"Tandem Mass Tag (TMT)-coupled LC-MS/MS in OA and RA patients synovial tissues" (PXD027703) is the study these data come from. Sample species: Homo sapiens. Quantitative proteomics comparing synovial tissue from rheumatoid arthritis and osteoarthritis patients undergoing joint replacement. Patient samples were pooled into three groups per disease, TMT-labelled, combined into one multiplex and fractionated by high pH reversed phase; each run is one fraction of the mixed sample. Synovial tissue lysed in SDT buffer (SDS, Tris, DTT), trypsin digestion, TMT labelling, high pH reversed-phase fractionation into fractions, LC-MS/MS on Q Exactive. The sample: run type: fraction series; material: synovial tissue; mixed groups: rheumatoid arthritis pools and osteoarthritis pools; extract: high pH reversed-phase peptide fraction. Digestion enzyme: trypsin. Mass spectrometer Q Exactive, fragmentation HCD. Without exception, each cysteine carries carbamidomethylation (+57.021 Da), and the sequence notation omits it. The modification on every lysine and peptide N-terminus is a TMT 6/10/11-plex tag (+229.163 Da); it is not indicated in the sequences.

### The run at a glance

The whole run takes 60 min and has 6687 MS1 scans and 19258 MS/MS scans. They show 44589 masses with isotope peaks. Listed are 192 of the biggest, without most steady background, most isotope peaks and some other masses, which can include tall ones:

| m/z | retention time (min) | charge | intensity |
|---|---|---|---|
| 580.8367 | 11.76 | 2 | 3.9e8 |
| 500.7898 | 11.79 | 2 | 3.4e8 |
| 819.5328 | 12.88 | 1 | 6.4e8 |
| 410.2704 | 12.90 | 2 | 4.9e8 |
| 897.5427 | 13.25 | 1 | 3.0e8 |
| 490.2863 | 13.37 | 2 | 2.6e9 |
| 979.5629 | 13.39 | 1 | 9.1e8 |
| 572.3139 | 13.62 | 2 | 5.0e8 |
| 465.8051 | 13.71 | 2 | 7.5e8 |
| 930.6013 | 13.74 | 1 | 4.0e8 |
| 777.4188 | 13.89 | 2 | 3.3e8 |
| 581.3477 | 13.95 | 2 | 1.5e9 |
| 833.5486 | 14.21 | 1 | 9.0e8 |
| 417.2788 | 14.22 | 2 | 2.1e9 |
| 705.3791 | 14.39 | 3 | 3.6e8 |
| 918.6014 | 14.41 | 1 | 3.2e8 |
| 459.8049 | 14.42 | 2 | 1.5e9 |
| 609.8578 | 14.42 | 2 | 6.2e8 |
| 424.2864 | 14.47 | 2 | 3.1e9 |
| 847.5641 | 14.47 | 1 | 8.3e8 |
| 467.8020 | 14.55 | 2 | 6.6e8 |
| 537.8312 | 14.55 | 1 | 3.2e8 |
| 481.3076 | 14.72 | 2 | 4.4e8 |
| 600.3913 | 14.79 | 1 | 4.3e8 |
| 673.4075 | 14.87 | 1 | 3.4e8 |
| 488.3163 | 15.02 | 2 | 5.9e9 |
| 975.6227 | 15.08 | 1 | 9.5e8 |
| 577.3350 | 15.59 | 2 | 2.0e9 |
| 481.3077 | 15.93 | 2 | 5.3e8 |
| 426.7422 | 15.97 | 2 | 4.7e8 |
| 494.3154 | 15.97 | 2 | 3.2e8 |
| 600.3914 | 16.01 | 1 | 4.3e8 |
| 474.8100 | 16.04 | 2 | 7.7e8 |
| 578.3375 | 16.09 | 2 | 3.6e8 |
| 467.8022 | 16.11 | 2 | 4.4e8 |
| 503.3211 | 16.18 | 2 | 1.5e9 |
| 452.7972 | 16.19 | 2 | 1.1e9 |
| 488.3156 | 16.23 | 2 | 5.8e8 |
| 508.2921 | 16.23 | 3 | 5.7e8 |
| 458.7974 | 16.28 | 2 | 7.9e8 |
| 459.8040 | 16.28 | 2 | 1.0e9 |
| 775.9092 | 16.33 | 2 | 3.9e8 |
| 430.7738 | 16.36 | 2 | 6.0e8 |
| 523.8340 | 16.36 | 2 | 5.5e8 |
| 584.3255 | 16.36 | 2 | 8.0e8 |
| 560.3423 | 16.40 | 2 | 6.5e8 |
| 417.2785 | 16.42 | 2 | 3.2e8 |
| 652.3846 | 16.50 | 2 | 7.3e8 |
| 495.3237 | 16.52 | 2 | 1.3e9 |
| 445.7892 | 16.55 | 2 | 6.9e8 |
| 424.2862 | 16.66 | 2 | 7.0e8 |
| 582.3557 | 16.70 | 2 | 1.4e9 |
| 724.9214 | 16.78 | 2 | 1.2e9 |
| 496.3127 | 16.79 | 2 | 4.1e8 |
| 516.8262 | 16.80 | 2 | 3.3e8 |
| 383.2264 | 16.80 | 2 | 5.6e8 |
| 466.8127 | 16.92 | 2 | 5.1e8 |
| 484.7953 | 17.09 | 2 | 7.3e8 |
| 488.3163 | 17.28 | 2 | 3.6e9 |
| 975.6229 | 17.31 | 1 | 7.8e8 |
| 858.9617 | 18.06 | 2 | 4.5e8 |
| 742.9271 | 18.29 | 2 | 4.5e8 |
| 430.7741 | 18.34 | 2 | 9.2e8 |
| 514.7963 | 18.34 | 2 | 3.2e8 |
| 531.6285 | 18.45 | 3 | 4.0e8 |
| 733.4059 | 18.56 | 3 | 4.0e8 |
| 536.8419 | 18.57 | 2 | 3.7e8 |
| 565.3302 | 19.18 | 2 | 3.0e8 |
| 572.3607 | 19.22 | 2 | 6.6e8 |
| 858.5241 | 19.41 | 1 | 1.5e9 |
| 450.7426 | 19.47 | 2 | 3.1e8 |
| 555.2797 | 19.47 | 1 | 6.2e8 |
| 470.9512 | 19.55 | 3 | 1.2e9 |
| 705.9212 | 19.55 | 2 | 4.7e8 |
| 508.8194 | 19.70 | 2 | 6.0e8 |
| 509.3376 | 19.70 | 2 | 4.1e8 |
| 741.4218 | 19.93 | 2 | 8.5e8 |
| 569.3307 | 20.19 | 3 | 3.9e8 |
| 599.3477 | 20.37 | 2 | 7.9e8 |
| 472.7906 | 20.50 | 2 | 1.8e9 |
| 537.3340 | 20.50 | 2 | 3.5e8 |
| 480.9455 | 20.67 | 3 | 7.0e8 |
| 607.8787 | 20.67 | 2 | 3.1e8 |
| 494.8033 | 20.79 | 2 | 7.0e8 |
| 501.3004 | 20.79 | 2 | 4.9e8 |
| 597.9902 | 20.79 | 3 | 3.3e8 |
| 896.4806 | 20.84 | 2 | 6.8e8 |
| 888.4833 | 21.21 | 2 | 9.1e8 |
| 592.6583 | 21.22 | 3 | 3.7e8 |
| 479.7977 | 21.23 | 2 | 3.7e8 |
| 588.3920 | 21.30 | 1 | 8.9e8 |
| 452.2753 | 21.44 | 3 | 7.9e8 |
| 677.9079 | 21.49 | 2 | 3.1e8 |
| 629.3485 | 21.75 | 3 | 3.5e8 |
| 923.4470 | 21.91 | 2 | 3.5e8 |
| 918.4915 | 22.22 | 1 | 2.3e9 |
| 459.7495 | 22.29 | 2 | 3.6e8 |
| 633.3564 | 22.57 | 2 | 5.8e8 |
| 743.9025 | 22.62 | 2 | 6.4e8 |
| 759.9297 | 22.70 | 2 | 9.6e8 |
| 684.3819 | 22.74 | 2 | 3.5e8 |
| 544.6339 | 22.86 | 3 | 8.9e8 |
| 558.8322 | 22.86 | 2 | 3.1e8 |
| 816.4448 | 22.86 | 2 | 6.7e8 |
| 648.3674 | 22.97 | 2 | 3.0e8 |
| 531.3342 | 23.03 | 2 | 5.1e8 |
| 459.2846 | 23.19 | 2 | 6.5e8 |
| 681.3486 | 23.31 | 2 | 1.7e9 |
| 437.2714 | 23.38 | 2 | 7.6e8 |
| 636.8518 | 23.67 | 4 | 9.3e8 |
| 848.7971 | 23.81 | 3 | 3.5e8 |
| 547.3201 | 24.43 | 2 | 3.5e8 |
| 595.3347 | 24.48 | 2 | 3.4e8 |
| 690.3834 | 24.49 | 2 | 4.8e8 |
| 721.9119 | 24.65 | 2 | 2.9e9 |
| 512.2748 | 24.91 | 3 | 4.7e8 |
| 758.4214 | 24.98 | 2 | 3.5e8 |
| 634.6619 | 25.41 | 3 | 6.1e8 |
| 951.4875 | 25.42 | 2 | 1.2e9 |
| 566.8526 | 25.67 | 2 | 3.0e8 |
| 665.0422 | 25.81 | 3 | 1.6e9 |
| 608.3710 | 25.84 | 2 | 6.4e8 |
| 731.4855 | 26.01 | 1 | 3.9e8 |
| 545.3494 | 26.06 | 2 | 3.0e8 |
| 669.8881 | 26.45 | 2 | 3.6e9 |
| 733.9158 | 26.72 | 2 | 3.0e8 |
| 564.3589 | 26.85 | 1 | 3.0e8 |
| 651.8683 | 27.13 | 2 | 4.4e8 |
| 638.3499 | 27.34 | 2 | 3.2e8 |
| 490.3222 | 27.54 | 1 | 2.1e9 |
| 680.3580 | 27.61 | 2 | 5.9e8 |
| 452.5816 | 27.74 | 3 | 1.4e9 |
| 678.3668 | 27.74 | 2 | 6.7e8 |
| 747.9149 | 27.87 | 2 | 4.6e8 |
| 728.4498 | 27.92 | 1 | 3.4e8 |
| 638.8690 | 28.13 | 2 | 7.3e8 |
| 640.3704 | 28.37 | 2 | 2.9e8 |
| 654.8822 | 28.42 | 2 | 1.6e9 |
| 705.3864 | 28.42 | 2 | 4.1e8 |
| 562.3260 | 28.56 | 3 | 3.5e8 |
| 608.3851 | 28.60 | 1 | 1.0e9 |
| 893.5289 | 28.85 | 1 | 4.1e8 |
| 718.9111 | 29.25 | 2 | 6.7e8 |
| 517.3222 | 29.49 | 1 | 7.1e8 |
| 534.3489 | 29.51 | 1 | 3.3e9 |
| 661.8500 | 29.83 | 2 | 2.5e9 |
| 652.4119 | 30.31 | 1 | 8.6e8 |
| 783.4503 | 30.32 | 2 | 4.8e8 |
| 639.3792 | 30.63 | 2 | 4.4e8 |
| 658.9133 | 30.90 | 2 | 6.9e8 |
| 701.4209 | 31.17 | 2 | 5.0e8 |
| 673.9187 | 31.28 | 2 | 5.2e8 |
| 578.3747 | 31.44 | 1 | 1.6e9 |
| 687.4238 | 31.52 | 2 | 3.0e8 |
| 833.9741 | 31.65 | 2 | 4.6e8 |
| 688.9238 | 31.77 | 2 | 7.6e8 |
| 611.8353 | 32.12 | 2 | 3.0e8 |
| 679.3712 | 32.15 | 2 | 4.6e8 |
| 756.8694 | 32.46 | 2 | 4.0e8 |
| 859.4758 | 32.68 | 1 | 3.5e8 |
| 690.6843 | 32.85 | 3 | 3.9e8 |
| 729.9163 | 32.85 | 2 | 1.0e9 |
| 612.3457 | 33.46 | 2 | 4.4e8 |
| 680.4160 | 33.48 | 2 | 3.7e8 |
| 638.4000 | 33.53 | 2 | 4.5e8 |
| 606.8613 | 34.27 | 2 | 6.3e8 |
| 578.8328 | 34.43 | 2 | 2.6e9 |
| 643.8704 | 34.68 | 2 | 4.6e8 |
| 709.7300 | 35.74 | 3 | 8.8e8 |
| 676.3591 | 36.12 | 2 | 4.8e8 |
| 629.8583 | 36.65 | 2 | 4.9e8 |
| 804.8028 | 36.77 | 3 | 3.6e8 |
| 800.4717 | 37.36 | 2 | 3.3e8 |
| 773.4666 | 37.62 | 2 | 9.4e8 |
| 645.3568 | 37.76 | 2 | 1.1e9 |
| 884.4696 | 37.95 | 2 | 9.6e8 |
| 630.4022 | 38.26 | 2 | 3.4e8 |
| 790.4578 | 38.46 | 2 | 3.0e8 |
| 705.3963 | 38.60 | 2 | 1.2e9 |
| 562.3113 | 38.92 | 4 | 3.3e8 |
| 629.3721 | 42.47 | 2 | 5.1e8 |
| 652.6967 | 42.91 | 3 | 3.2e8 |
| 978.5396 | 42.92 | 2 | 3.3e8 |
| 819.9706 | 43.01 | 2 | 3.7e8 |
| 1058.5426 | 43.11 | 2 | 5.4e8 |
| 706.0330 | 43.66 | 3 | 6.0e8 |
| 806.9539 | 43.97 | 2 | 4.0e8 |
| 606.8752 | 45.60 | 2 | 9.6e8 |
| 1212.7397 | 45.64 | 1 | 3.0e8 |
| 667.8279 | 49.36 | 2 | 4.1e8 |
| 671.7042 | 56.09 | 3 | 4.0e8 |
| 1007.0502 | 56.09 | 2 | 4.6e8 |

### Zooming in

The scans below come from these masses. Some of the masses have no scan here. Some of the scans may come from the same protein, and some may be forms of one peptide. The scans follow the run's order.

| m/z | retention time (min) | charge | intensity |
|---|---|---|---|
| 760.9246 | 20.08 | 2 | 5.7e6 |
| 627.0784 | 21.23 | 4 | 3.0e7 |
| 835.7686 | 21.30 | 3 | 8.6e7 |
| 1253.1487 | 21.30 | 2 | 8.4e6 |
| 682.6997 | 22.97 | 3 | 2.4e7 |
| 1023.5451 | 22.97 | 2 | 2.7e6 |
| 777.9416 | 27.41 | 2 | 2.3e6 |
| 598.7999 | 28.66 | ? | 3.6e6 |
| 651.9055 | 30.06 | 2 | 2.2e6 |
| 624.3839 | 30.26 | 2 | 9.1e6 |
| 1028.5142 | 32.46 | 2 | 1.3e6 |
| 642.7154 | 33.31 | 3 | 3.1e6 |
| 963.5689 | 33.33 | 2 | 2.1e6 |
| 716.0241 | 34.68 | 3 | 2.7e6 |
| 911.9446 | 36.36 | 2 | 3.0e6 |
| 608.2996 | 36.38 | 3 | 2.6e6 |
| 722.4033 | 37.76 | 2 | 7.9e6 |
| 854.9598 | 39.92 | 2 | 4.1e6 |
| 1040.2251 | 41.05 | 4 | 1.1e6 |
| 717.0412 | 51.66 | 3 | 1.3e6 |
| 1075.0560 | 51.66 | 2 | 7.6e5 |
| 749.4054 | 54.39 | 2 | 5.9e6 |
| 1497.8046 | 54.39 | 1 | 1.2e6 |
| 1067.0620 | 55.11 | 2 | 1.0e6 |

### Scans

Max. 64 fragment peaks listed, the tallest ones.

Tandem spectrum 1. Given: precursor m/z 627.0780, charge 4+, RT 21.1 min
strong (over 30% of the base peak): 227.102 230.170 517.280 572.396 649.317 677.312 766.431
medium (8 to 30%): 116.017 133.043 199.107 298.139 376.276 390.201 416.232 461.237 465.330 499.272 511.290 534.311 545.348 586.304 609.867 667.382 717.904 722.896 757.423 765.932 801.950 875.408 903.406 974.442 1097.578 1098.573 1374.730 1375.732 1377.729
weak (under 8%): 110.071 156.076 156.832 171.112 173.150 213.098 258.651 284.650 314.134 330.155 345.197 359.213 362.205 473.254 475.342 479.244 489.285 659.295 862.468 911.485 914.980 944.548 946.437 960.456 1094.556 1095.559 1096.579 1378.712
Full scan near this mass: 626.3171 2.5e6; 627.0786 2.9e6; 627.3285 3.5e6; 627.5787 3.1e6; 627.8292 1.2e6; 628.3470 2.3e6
Top hit: EGTCPEAPTDECKPVK
Estimated confidence: 99%
Alternatives: -
From: Serotransferrin (TF, P02787)
Ion assignments: 677.312 [b4] | 766.431 [y9²⁺] | 230.170 [cleaved tag] | 227.102 [internal PE] | 572.396 [y3] | 649.317 [a4] | 517.280 [b3] | 903.406 [b6] | 199.107 [internal PT] | 376.276 [y1] | 717.904 [y8²⁺] | 801.950 [y10²⁺] | 667.382 [y7²⁺] | 609.867 [y6²⁺] | 133.043 [immonium C(cam)] | 499.272 [b3-H2O] | 974.442 [b7] | 545.348 [y5²⁺] | 875.408 [a6] | 416.232 [b2] | 298.139 [internal PEA] | 465.330 [y4²⁺] | 757.423 [y9-H2O²⁺] | 511.290 [y9³⁺] | 171.112 [internal PT-CO] | 489.285 [a3] | 475.342 [y2] | 314.134 [internal PTD] | 359.213 [b1] | 659.295 [b4-H2O]

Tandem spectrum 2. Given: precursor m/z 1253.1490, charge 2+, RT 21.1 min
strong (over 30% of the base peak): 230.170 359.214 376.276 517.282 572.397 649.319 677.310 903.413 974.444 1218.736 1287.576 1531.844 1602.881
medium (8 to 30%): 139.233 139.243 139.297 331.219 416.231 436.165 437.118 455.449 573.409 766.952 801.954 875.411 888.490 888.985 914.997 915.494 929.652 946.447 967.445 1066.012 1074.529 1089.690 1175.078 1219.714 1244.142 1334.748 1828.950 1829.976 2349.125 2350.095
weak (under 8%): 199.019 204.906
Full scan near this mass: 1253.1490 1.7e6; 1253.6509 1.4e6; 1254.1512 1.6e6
The same neutral mass as scan 1, in a different charge state and at about the same time. Shared peaks include that scan's b2, b3, b4, b6, b7, y1, y3 and y10²⁺.
Top hit: EGTCPEAPTDECKPVK
Estimated confidence: 99%
Alternatives: -
From: Serotransferrin (TF, P02787)
Ion assignments: 677.310 [b4] | 230.170 [cleaved tag] | 572.397 [y3] | 1531.844 [y9] | 903.413 [b6] | 974.444 [b7] | 376.276 [y1] | 1218.736 [y6] | 649.319 [a4] | 1287.576 [b10] | 517.282 [b3] | 359.214 [b1] | 1602.881 [y10] | 1244.142 [prec-H2O²⁺] | 915.494 [y12²⁺ 13C] | 875.411 [a6] | 801.954 [y10²⁺] | 929.652 [y4] | 946.447 [a7] | 967.445 [b13²⁺] | 1089.690 [y5] | 914.997 [y12²⁺] | 416.231 [b2] | 331.219 [a1]

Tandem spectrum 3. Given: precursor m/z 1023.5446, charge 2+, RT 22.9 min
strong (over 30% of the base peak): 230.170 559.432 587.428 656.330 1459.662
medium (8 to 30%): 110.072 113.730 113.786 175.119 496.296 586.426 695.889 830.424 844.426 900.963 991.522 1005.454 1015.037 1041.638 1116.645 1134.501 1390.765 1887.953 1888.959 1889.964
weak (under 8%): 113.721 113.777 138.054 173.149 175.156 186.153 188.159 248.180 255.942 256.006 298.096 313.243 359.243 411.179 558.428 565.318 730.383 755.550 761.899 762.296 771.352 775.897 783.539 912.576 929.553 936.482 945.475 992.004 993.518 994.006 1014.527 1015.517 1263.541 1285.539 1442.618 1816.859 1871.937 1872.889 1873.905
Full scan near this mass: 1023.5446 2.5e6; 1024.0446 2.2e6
Top hit: KPVEEYAN[Deamidated]CHLAR
Estimated confidence: 99%
Alternatives: -
From: Serotransferrin (TF, P02787)
Ion assignments: 587.428 [b1] | 1459.662 [y12] | 230.170 [cleaved tag] | 656.330 [y5] | 559.432 [a1] | 1390.765 [b8] | 175.119 [y1] | 110.072 [immonium H] | 844.426 [b10²⁺] | 1015.037 [prec-NH3²⁺] | 1005.454 [y8] | 1134.501 [y9] | 1041.638 [b5] | 695.889 [b8²⁺] | 496.296 [y4] | 900.963 [b11²⁺] | 298.096 [internal CH] | 775.897 [b9²⁺] | 1442.618 [y12-NH3] | 912.576 [b4] | 783.539 [b3] | 936.482 [b12²⁺] | 411.179 [internal CHL] | 1014.527 [prec-H2O²⁺] | 771.352 [y6] | 755.550 [a3] | 1263.541 [y10] | 1871.937 [b12] | 359.243 [y3]

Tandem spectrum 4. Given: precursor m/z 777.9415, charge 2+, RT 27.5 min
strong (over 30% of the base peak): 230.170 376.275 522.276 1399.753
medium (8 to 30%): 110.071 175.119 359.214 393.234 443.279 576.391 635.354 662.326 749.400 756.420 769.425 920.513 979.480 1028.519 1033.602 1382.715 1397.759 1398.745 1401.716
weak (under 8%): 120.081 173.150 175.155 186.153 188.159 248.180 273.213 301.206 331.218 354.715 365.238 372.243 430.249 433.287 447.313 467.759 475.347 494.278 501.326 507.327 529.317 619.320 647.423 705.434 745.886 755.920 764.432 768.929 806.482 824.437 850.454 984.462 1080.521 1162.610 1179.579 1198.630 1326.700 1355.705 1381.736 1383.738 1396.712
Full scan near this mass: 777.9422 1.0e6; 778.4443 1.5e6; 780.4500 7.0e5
Top hit: YELNTETVK
Estimated confidence: 99%
Alternatives: -
From: Myocilin (MYOC, Q99972)
Ion assignments: 230.170 [cleaved tag] | 376.275 [y1] | 522.276 [b2] | 393.234 [b1] | 769.425 [prec-NH3²⁺] | 979.480 [b6] | 749.400 [b4] | 920.513 [y6] | 635.354 [b3] | 576.391 [y3] | 1033.602 [y7] | 1080.521 [b7] | 365.238 [a1] | 768.929 [prec-H2O²⁺] | 705.434 [y4] | 850.454 [b5] | 806.482 [y5] | 475.347 [y2] | 494.278 [a2]

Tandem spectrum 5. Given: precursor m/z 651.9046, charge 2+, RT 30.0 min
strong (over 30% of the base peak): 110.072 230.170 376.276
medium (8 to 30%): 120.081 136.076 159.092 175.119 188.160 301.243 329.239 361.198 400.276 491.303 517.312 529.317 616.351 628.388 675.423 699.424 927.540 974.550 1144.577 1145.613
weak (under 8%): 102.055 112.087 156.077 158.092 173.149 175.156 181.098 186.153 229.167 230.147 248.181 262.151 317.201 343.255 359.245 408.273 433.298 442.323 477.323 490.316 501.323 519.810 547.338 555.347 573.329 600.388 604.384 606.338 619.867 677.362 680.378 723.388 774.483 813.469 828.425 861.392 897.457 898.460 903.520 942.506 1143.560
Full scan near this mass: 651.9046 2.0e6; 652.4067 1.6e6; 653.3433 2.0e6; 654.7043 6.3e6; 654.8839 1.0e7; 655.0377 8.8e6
Top hit: VAEVALDK
Estimated confidence: 99%
Alternatives: -
From: Thialysine N-epsilon-acetyltransferase (SAT2, Q96F10)
Ion assignments: 230.170 [cleaved tag] | 376.276 [y1] | 529.317 [b3] | 329.239 [b1] | 301.243 [a1] | 699.424 [b5] | 491.303 [y2] | 675.423 [y4] | 400.276 [b2] | 927.540 [b7] | 628.388 [b4] | 604.384 [y3] | 501.323 [a3] | 102.055 [immonium E] | 600.388 [a4] | 359.245 [y1-NH3]

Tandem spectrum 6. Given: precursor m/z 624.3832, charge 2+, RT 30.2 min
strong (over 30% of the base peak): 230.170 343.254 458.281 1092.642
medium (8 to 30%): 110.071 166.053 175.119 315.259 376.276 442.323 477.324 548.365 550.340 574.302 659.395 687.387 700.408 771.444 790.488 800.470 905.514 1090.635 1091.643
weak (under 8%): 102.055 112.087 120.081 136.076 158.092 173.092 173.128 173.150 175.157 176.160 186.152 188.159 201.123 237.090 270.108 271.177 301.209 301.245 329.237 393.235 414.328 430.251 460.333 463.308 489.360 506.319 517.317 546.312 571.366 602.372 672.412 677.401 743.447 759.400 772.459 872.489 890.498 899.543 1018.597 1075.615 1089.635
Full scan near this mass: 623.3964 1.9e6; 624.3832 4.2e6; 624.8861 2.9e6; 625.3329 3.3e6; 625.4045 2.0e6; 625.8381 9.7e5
Top hit: LDLEATK
Estimated confidence: 99%
Alternatives: -
From: Myocilin (MYOC, Q99972)
Ion assignments: 230.170 [cleaved tag] | 458.281 [b2] | 343.254 [b1] | 376.276 [y1] | 315.259 [a1] | 700.408 [b4] | 548.365 [y3] | 790.488 [y5] | 905.514 [y6] | 477.324 [y2] | 771.444 [b5] | 659.395 [y4-H2O] | 677.401 [y4] | 571.366 [b3] | 102.055 [immonium E] | 672.412 [a4] | 872.489 [b6] | 743.447 [a5]

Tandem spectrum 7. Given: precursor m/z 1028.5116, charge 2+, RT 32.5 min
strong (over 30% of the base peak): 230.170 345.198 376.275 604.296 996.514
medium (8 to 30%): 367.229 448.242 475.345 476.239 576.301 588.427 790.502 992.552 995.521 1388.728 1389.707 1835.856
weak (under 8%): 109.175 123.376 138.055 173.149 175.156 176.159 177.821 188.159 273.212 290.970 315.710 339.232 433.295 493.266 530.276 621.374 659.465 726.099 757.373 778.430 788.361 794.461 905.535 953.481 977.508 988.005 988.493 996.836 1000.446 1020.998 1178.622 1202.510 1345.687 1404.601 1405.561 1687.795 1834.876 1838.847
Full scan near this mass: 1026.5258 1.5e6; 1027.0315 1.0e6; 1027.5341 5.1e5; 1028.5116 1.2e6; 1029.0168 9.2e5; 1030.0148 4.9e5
Top hit: DMQPSM[Oxidation]ESDMALVK
Estimated confidence: 99%
Alternatives: -
From: Microtubule-associated protein 4 (MAP4, P27816)
Ion assignments: 230.170 [cleaved tag] | 996.514 [prec-CH4SO²⁺] | 376.275 [y1] | 604.296 [b3] | 345.198 [b1] | 476.239 [b2] | 1388.728 [y11-CH4SO] | 576.301 [a3] | 790.502 [y5] | 448.242 [a2] | 475.345 [y2] | 588.427 [y3] | 992.552 [y7] | 659.465 [y4] | 1404.601 [b11-CH4SO] | 905.535 [y6]

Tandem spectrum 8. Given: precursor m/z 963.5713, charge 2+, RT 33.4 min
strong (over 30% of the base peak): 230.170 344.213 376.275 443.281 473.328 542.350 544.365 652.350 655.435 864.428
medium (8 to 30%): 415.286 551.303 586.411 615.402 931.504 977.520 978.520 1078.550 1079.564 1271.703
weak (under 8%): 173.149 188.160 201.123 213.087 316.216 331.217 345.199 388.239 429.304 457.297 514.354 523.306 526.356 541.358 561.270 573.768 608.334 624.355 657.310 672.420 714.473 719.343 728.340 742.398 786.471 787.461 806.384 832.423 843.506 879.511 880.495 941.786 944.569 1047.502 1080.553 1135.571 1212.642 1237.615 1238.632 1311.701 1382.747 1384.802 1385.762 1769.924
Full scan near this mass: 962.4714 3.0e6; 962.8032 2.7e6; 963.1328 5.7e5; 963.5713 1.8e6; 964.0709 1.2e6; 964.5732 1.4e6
Top hit: NVVLPTETEVAPAK
Estimated confidence: 99%
Alternatives: -
From: Microtubule-associated protein 4 (MAP4, P27816)
Ion assignments: 544.365 [y3] | 230.170 [cleaved tag] | 542.350 [b3] | 376.275 [y1] | 655.435 [b4] | 443.281 [b2] | 344.213 [b1] | 1271.703 [y10] | 615.402 [y4] | 415.286 [a2] | 714.473 [y5] | 944.569 [y7] | 316.216 [a1] | 514.354 [a3] | 526.356 [y3-H2O] | 429.304 [y2-H2O] | 843.506 [y6] | 657.310 [internal PTETEV]

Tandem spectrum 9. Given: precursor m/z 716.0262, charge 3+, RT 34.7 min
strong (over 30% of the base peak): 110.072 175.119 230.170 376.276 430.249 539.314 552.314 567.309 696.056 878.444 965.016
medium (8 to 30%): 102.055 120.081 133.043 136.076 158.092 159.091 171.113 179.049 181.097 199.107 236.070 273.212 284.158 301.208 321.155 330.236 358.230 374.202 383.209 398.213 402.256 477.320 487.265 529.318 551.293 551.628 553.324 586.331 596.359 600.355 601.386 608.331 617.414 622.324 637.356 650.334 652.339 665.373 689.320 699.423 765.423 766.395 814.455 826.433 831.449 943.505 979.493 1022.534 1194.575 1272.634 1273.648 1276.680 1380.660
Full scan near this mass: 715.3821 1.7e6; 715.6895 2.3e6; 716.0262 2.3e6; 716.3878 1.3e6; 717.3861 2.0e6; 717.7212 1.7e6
Top hit: AEHPTWGDEQLFQTTR selected as M+1
Estimated confidence: 99%
Alternatives: -
From: Prostaglandin G/H synthase 1 (PTGS1, P23219)
Ion assignments: 230.170 [cleaved tag] | 567.309 [b3] | 110.072 [immonium H] | 430.249 [b2] | 175.119 [y1] | 539.314 [a3] | 1194.575 [y10] | 159.091 [immonium W] | 301.208 [b1] | 652.339 [y5] | 1022.534 [y8] | 374.202 [b5-H2O²⁺] | 402.256 [a2] | 487.265 [y4-H2O] | 158.092 [y1-NH3] | 383.209 [b5²⁺] | 120.081 [immonium F] | 102.055 [immonium E] | 284.158 [b3²⁺] | 273.212 [a1]

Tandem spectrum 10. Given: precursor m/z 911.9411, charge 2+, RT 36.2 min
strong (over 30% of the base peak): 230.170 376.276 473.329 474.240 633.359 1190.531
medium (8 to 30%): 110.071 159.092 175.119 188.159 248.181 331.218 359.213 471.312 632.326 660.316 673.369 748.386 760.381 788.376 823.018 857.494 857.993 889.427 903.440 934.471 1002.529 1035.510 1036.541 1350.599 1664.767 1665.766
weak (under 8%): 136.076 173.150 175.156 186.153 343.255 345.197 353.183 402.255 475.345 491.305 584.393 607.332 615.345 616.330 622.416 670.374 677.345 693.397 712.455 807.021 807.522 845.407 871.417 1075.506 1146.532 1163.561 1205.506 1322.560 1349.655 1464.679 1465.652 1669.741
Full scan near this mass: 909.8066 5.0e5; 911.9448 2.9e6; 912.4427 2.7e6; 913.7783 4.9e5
Top hit: EDWQTWDCPK
Estimated confidence: 99%
Alternatives: -
From: Prolyl endopeptidase FAP (FAP, Q12884)
Ion assignments: 230.170 [cleaved tag] | 474.240 [b2] | 376.276 [y1] | 473.329 [y2] | 633.359 [y3] | 1190.531 [b7] | 788.376 [b4] | 889.427 [b5] | 359.213 [b1] | 1035.510 [y6] | 660.316 [b3] | 331.218 [a1] | 748.386 [y4] | 934.471 [y5] | 760.381 [a4] | 159.092 [immonium W] | 632.326 [a3] | 903.440 [prec-NH3²⁺] | 1349.655 [y8] | 616.330 [y3-NH3] | 1464.679 [y9] | 615.345 [y3-H2O] | 871.417 [b5-H2O] | 1075.506 [b6]

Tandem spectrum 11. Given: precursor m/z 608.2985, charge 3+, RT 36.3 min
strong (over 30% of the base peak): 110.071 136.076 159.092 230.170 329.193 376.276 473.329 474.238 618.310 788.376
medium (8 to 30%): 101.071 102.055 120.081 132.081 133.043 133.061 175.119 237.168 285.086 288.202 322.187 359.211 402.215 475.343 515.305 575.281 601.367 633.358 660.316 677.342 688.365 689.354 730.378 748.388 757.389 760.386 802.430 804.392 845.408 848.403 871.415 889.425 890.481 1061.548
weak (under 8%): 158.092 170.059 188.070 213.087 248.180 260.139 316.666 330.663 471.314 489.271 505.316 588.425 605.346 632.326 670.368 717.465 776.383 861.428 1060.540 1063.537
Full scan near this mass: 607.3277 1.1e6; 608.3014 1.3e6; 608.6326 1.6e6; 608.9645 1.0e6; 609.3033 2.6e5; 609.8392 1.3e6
The same neutral mass as scan 10, at another charge and at about the same time. The peaks in common include that scan's b2, b3, b4, b5, y1, y2, y3 and y4.
Top hit: EDWQTWDCPK
Estimated confidence: 99%
Alternatives: -
From: Prolyl endopeptidase FAP (FAP, Q12884)
Ion assignments: 473.329 [y2] | 159.092 [immonium W] | 376.276 [y1] | 230.170 [cleaved tag] | 474.238 [b2] | 788.376 [b4] | 660.316 [b3] | 633.358 [y3] | 748.388 [y4] | 871.415 [b5-H2O] | 889.425 [b5] | 133.043 [immonium C(cam)] | 359.211 [b1] | 101.071 [immonium Q] | 237.168 [y2²⁺] | 760.386 [a4] | 102.055 [immonium E] | 730.378 [y4-H2O] | 861.428 [a5] | 632.326 [a3]

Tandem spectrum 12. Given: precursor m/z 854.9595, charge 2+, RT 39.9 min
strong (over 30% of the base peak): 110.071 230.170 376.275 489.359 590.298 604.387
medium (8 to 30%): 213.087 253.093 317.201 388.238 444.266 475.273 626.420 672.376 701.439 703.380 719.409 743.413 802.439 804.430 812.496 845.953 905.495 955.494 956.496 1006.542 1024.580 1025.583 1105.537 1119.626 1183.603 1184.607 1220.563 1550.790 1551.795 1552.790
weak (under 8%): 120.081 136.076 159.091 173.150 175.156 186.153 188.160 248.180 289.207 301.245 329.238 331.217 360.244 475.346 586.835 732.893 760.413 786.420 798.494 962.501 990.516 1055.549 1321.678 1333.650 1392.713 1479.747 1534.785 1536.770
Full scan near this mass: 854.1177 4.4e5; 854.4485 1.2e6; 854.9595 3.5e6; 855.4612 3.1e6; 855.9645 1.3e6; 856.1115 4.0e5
Top hit: SASDLTWDN[Deamidated]LK
Estimated confidence: 99%
Alternatives: -
From: Serotransferrin (TF, P02787)
Ion assignments: 230.170 [cleaved tag] | 489.359 [y2] | 590.298 [b4] | 376.275 [y1] | 604.387 [y3] | 1220.563 [b9] | 804.430 [b6] | 703.380 [b5] | 1105.537 [b8] | 1119.626 [y7] | 905.495 [y5] | 719.409 [y4] | 317.201 [b1] | 388.238 [b2] | 845.953 [prec-H2O²⁺] | 1006.542 [y6] | 475.273 [b3] | 360.244 [a2] | 159.091 [immonium W] | 289.207 [a1] | 1333.650 [b10] | 1321.678 [y9] | 786.420 [b6-H2O] | 1392.713 [y10] | 990.516 [b7]

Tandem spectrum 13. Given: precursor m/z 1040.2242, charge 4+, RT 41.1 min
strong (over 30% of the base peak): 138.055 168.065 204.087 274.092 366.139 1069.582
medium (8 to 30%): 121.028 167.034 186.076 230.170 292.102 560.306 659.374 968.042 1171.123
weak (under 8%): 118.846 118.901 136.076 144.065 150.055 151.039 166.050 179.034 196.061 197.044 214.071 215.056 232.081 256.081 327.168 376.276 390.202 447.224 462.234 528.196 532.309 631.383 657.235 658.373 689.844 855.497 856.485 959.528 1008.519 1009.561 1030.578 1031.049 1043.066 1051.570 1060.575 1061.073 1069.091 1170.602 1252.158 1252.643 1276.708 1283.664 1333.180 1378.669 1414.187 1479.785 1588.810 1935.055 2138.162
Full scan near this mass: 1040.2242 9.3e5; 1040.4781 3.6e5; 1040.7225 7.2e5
Top hit: CGLVPVLAENYNK carrying about 2223 Da of N-glycan of unsettled composition
Estimated confidence: 90%
Alternatives: -
From: Serotransferrin (TF, P02787)
Ion assignments: 138.055 [oxonium HexNAc fragment] | 204.087 [oxonium HexNAc] | 168.065 [oxonium HexNAc-2H2O] | 366.139 [oxonium HexHexNAc] | 1069.582 [Y1²⁺] | 659.374 [b4] | 186.076 [oxonium HexNAc-H2O] | 560.306 [b3] | 1171.123 [Y2²⁺] | 230.170 [cleaved tag] | 968.042 [Y0²⁺] | 144.065 [oxonium HexNAc fragment] | 1333.180 [Y4²⁺] | 1252.158 [Y3²⁺] | 376.276 [y1] | 2138.162 [Y1] | 855.497 [b6] | 532.309 [a3] | 1276.708 [y9] | 631.383 [a4] | 528.196 [oxonium Hex2HexNAc] | 1414.187 [Y5²⁺] | 136.076 [immonium Y] | 390.202 [b1] | 447.224 [b2]

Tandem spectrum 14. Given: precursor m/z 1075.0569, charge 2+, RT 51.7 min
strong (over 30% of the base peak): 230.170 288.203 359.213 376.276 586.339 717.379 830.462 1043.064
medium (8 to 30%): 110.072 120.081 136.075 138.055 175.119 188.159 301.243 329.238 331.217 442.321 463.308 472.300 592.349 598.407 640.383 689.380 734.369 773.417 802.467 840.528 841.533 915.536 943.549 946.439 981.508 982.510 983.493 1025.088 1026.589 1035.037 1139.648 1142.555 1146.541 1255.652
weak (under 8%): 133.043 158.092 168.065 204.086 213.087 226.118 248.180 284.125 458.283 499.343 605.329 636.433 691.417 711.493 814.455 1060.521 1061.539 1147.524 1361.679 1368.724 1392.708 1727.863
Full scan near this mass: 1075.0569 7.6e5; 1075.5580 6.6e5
Top hit: ELNMIIM[Oxidation]LPDETTDLR
Estimated confidence: 99%
Alternatives: -
From: Serpin B6 (SERPINB6, P35237)
Ion assignments: 230.170 [cleaved tag] | 288.203 [y2] | 1043.064 [prec-CH4SO²⁺] | 359.213 [b1] | 717.379 [b4] | 830.462 [b5] | 586.339 [b3] | 175.119 [y1] | 734.369 [y6] | 943.549 [b6] | 331.217 [a1] | 472.300 [b2] | 1026.589 [b7-CH4SO] | 1255.652 [y11-CH4SO] | 946.439 [y8] | 802.467 [a5] | 605.329 [y5] | 158.092 [y1-NH3]

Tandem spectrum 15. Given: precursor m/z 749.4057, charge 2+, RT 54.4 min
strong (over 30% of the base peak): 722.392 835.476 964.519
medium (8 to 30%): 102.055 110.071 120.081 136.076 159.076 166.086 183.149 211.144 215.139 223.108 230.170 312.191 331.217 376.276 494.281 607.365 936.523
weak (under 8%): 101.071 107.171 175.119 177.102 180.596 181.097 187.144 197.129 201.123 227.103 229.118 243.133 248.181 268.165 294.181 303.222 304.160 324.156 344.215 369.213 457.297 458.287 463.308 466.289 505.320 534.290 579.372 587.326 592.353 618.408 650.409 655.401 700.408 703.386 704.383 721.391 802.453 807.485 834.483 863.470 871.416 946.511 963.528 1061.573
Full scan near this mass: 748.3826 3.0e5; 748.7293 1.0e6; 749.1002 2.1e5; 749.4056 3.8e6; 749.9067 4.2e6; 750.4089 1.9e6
Top hit: TYLDIEPITGF
Estimated confidence: 99%
Alternatives: -
From: Platelet glycoprotein 4 (CD36, P16671)
Ion assignments: 722.392 [b4] | 964.519 [b6] | 835.476 [b5] | 183.149 [internal PI-CO] | 120.081 [immonium F] | 166.086 [y1] | 230.170 [cleaved tag] | 494.281 [b2] | 159.076 [internal TG] | 223.108 [y2] | 211.144 [internal PI] | 607.365 [b3] | 936.523 [a6] | 102.055 [immonium E] | 312.191 [internal PIT] | 331.217 [b1] | 136.076 [immonium Y] | 215.139 [internal IT] | 324.156 [y3] | 1061.573 [b7] | 294.181 [internal PIT-H2O] | 807.485 [a5] | 201.123 [internal LD-CO] | 704.383 [b4-H2O] | 243.133 [internal IE] | 466.289 [a2] | 534.290 [y5] | 229.118 [internal LD] | 579.372 [a3] | 369.213 [internal PITG] | 303.222 [a1] | 946.511 [b6-H2O] | 227.103 [internal EP] | 197.129 [internal IT-H2O] | 187.144 [internal IT-CO]

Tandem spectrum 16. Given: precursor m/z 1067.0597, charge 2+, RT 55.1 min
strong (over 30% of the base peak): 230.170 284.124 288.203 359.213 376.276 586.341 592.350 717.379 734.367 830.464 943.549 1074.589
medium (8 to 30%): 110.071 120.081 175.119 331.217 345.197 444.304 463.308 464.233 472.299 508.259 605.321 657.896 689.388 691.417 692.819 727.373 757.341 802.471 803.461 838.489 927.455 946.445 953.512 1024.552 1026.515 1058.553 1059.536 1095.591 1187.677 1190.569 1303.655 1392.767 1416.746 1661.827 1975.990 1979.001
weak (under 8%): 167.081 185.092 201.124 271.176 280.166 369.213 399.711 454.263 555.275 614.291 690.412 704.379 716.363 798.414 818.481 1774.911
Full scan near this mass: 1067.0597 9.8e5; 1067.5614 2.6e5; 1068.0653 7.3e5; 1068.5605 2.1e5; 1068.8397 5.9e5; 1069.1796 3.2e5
Compared with scan 14, this peptide measures about 15.99 Da lighter. The peaks in common include that scan's b4, b5, b6, y1, y2, y5, y6 and y8.
Top hit: ELNMIIMLPDETTDLR
Estimated confidence: 99%
Alternatives: -
From: Serpin B6 (SERPINB6, P35237)
Ion assignments: 288.203 [y2] | 230.170 [cleaved tag] | 830.464 [b5] | 717.379 [b4] | 586.341 [b3] | 359.213 [b1] | 943.549 [b6] | 734.367 [y6] | 1074.589 [b7] | 175.119 [y1] | 946.445 [y8] | 1303.655 [y11] | 472.299 [b2] | 1190.569 [y10] | 1187.677 [b8] | 331.217 [a1] | 1059.536 [y9] | 689.388 [a4] | 605.321 [y5] | 1416.746 [y12] | 802.471 [a5] | 1058.553 [prec-NH3²⁺] | 444.304 [a2] | 1661.827 [y14] | 271.176 [y2-NH3] | 716.363 [y6-H2O] | 1774.911 [y15]

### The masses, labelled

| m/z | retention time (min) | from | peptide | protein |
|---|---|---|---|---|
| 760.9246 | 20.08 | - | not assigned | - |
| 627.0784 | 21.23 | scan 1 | EGTCPEAPTDECKPVK | TF |
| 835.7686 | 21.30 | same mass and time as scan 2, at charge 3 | EGTCPEAPTDECKPVK | TF |
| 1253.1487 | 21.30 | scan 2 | EGTCPEAPTDECKPVK | TF |
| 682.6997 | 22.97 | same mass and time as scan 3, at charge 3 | KPVEEYAN[Deamidated]CHLAR | TF |
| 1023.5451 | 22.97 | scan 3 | KPVEEYAN[Deamidated]CHLAR | TF |
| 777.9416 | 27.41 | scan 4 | YELNTETVK | MYOC |
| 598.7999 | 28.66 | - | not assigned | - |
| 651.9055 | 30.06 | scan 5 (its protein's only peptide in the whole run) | VAEVALDK | SAT2 (rests on one peptide) |
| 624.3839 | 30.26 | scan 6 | LDLEATK | MYOC |
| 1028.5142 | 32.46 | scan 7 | DMQPSM[Oxidation]ESDMALVK | MAP4 |
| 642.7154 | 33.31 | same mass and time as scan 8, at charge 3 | NVVLPTETEVAPAK | MAP4 |
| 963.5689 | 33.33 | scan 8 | NVVLPTETEVAPAK | MAP4 |
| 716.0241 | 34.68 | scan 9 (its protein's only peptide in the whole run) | AEHPTWGDEQLFQTTR selected as M+1 | PTGS1 (rests on one peptide) |
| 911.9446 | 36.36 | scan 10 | EDWQTWDCPK | FAP |
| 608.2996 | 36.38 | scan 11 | EDWQTWDCPK | FAP |
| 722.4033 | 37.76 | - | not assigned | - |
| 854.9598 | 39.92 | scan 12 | SASDLTWDN[Deamidated]LK | TF |
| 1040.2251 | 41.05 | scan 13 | CGLVPVLAENYNK carrying about 2223 Da of N-glycan of unsettled composition | TF |
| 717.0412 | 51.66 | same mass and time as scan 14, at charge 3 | ELNMIIM[Oxidation]LPDETTDLR | SERPINB6 |
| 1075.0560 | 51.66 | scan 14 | ELNMIIM[Oxidation]LPDETTDLR | SERPINB6 |
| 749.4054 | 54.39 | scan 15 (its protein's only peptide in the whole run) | TYLDIEPITGF | CD36 (rests on one peptide) |
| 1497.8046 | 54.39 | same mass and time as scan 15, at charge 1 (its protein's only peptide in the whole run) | TYLDIEPITGF | CD36 (rests on one peptide) |
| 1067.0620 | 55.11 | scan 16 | ELNMIIMLPDETTDLR | SERPINB6 |

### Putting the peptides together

- Scans 1, 2, 3, 12 and 13: 4 peptides of Serotransferrin (TF, P02787). These scans cover residues 347-362, 421-433, 454-464 and 588-600 of its 698 residues.
- Scans 4 and 6: 2 peptides of Myocilin (MYOC, Q99972). These scans cover residues 83-89 and 347-355 of its 504 residues.
- Scans 7 and 8: 2 peptides of Microtubule-associated protein 4 (MAP4, P27816). These scans cover residues 291-304 and 333-346 of its 1152 residues.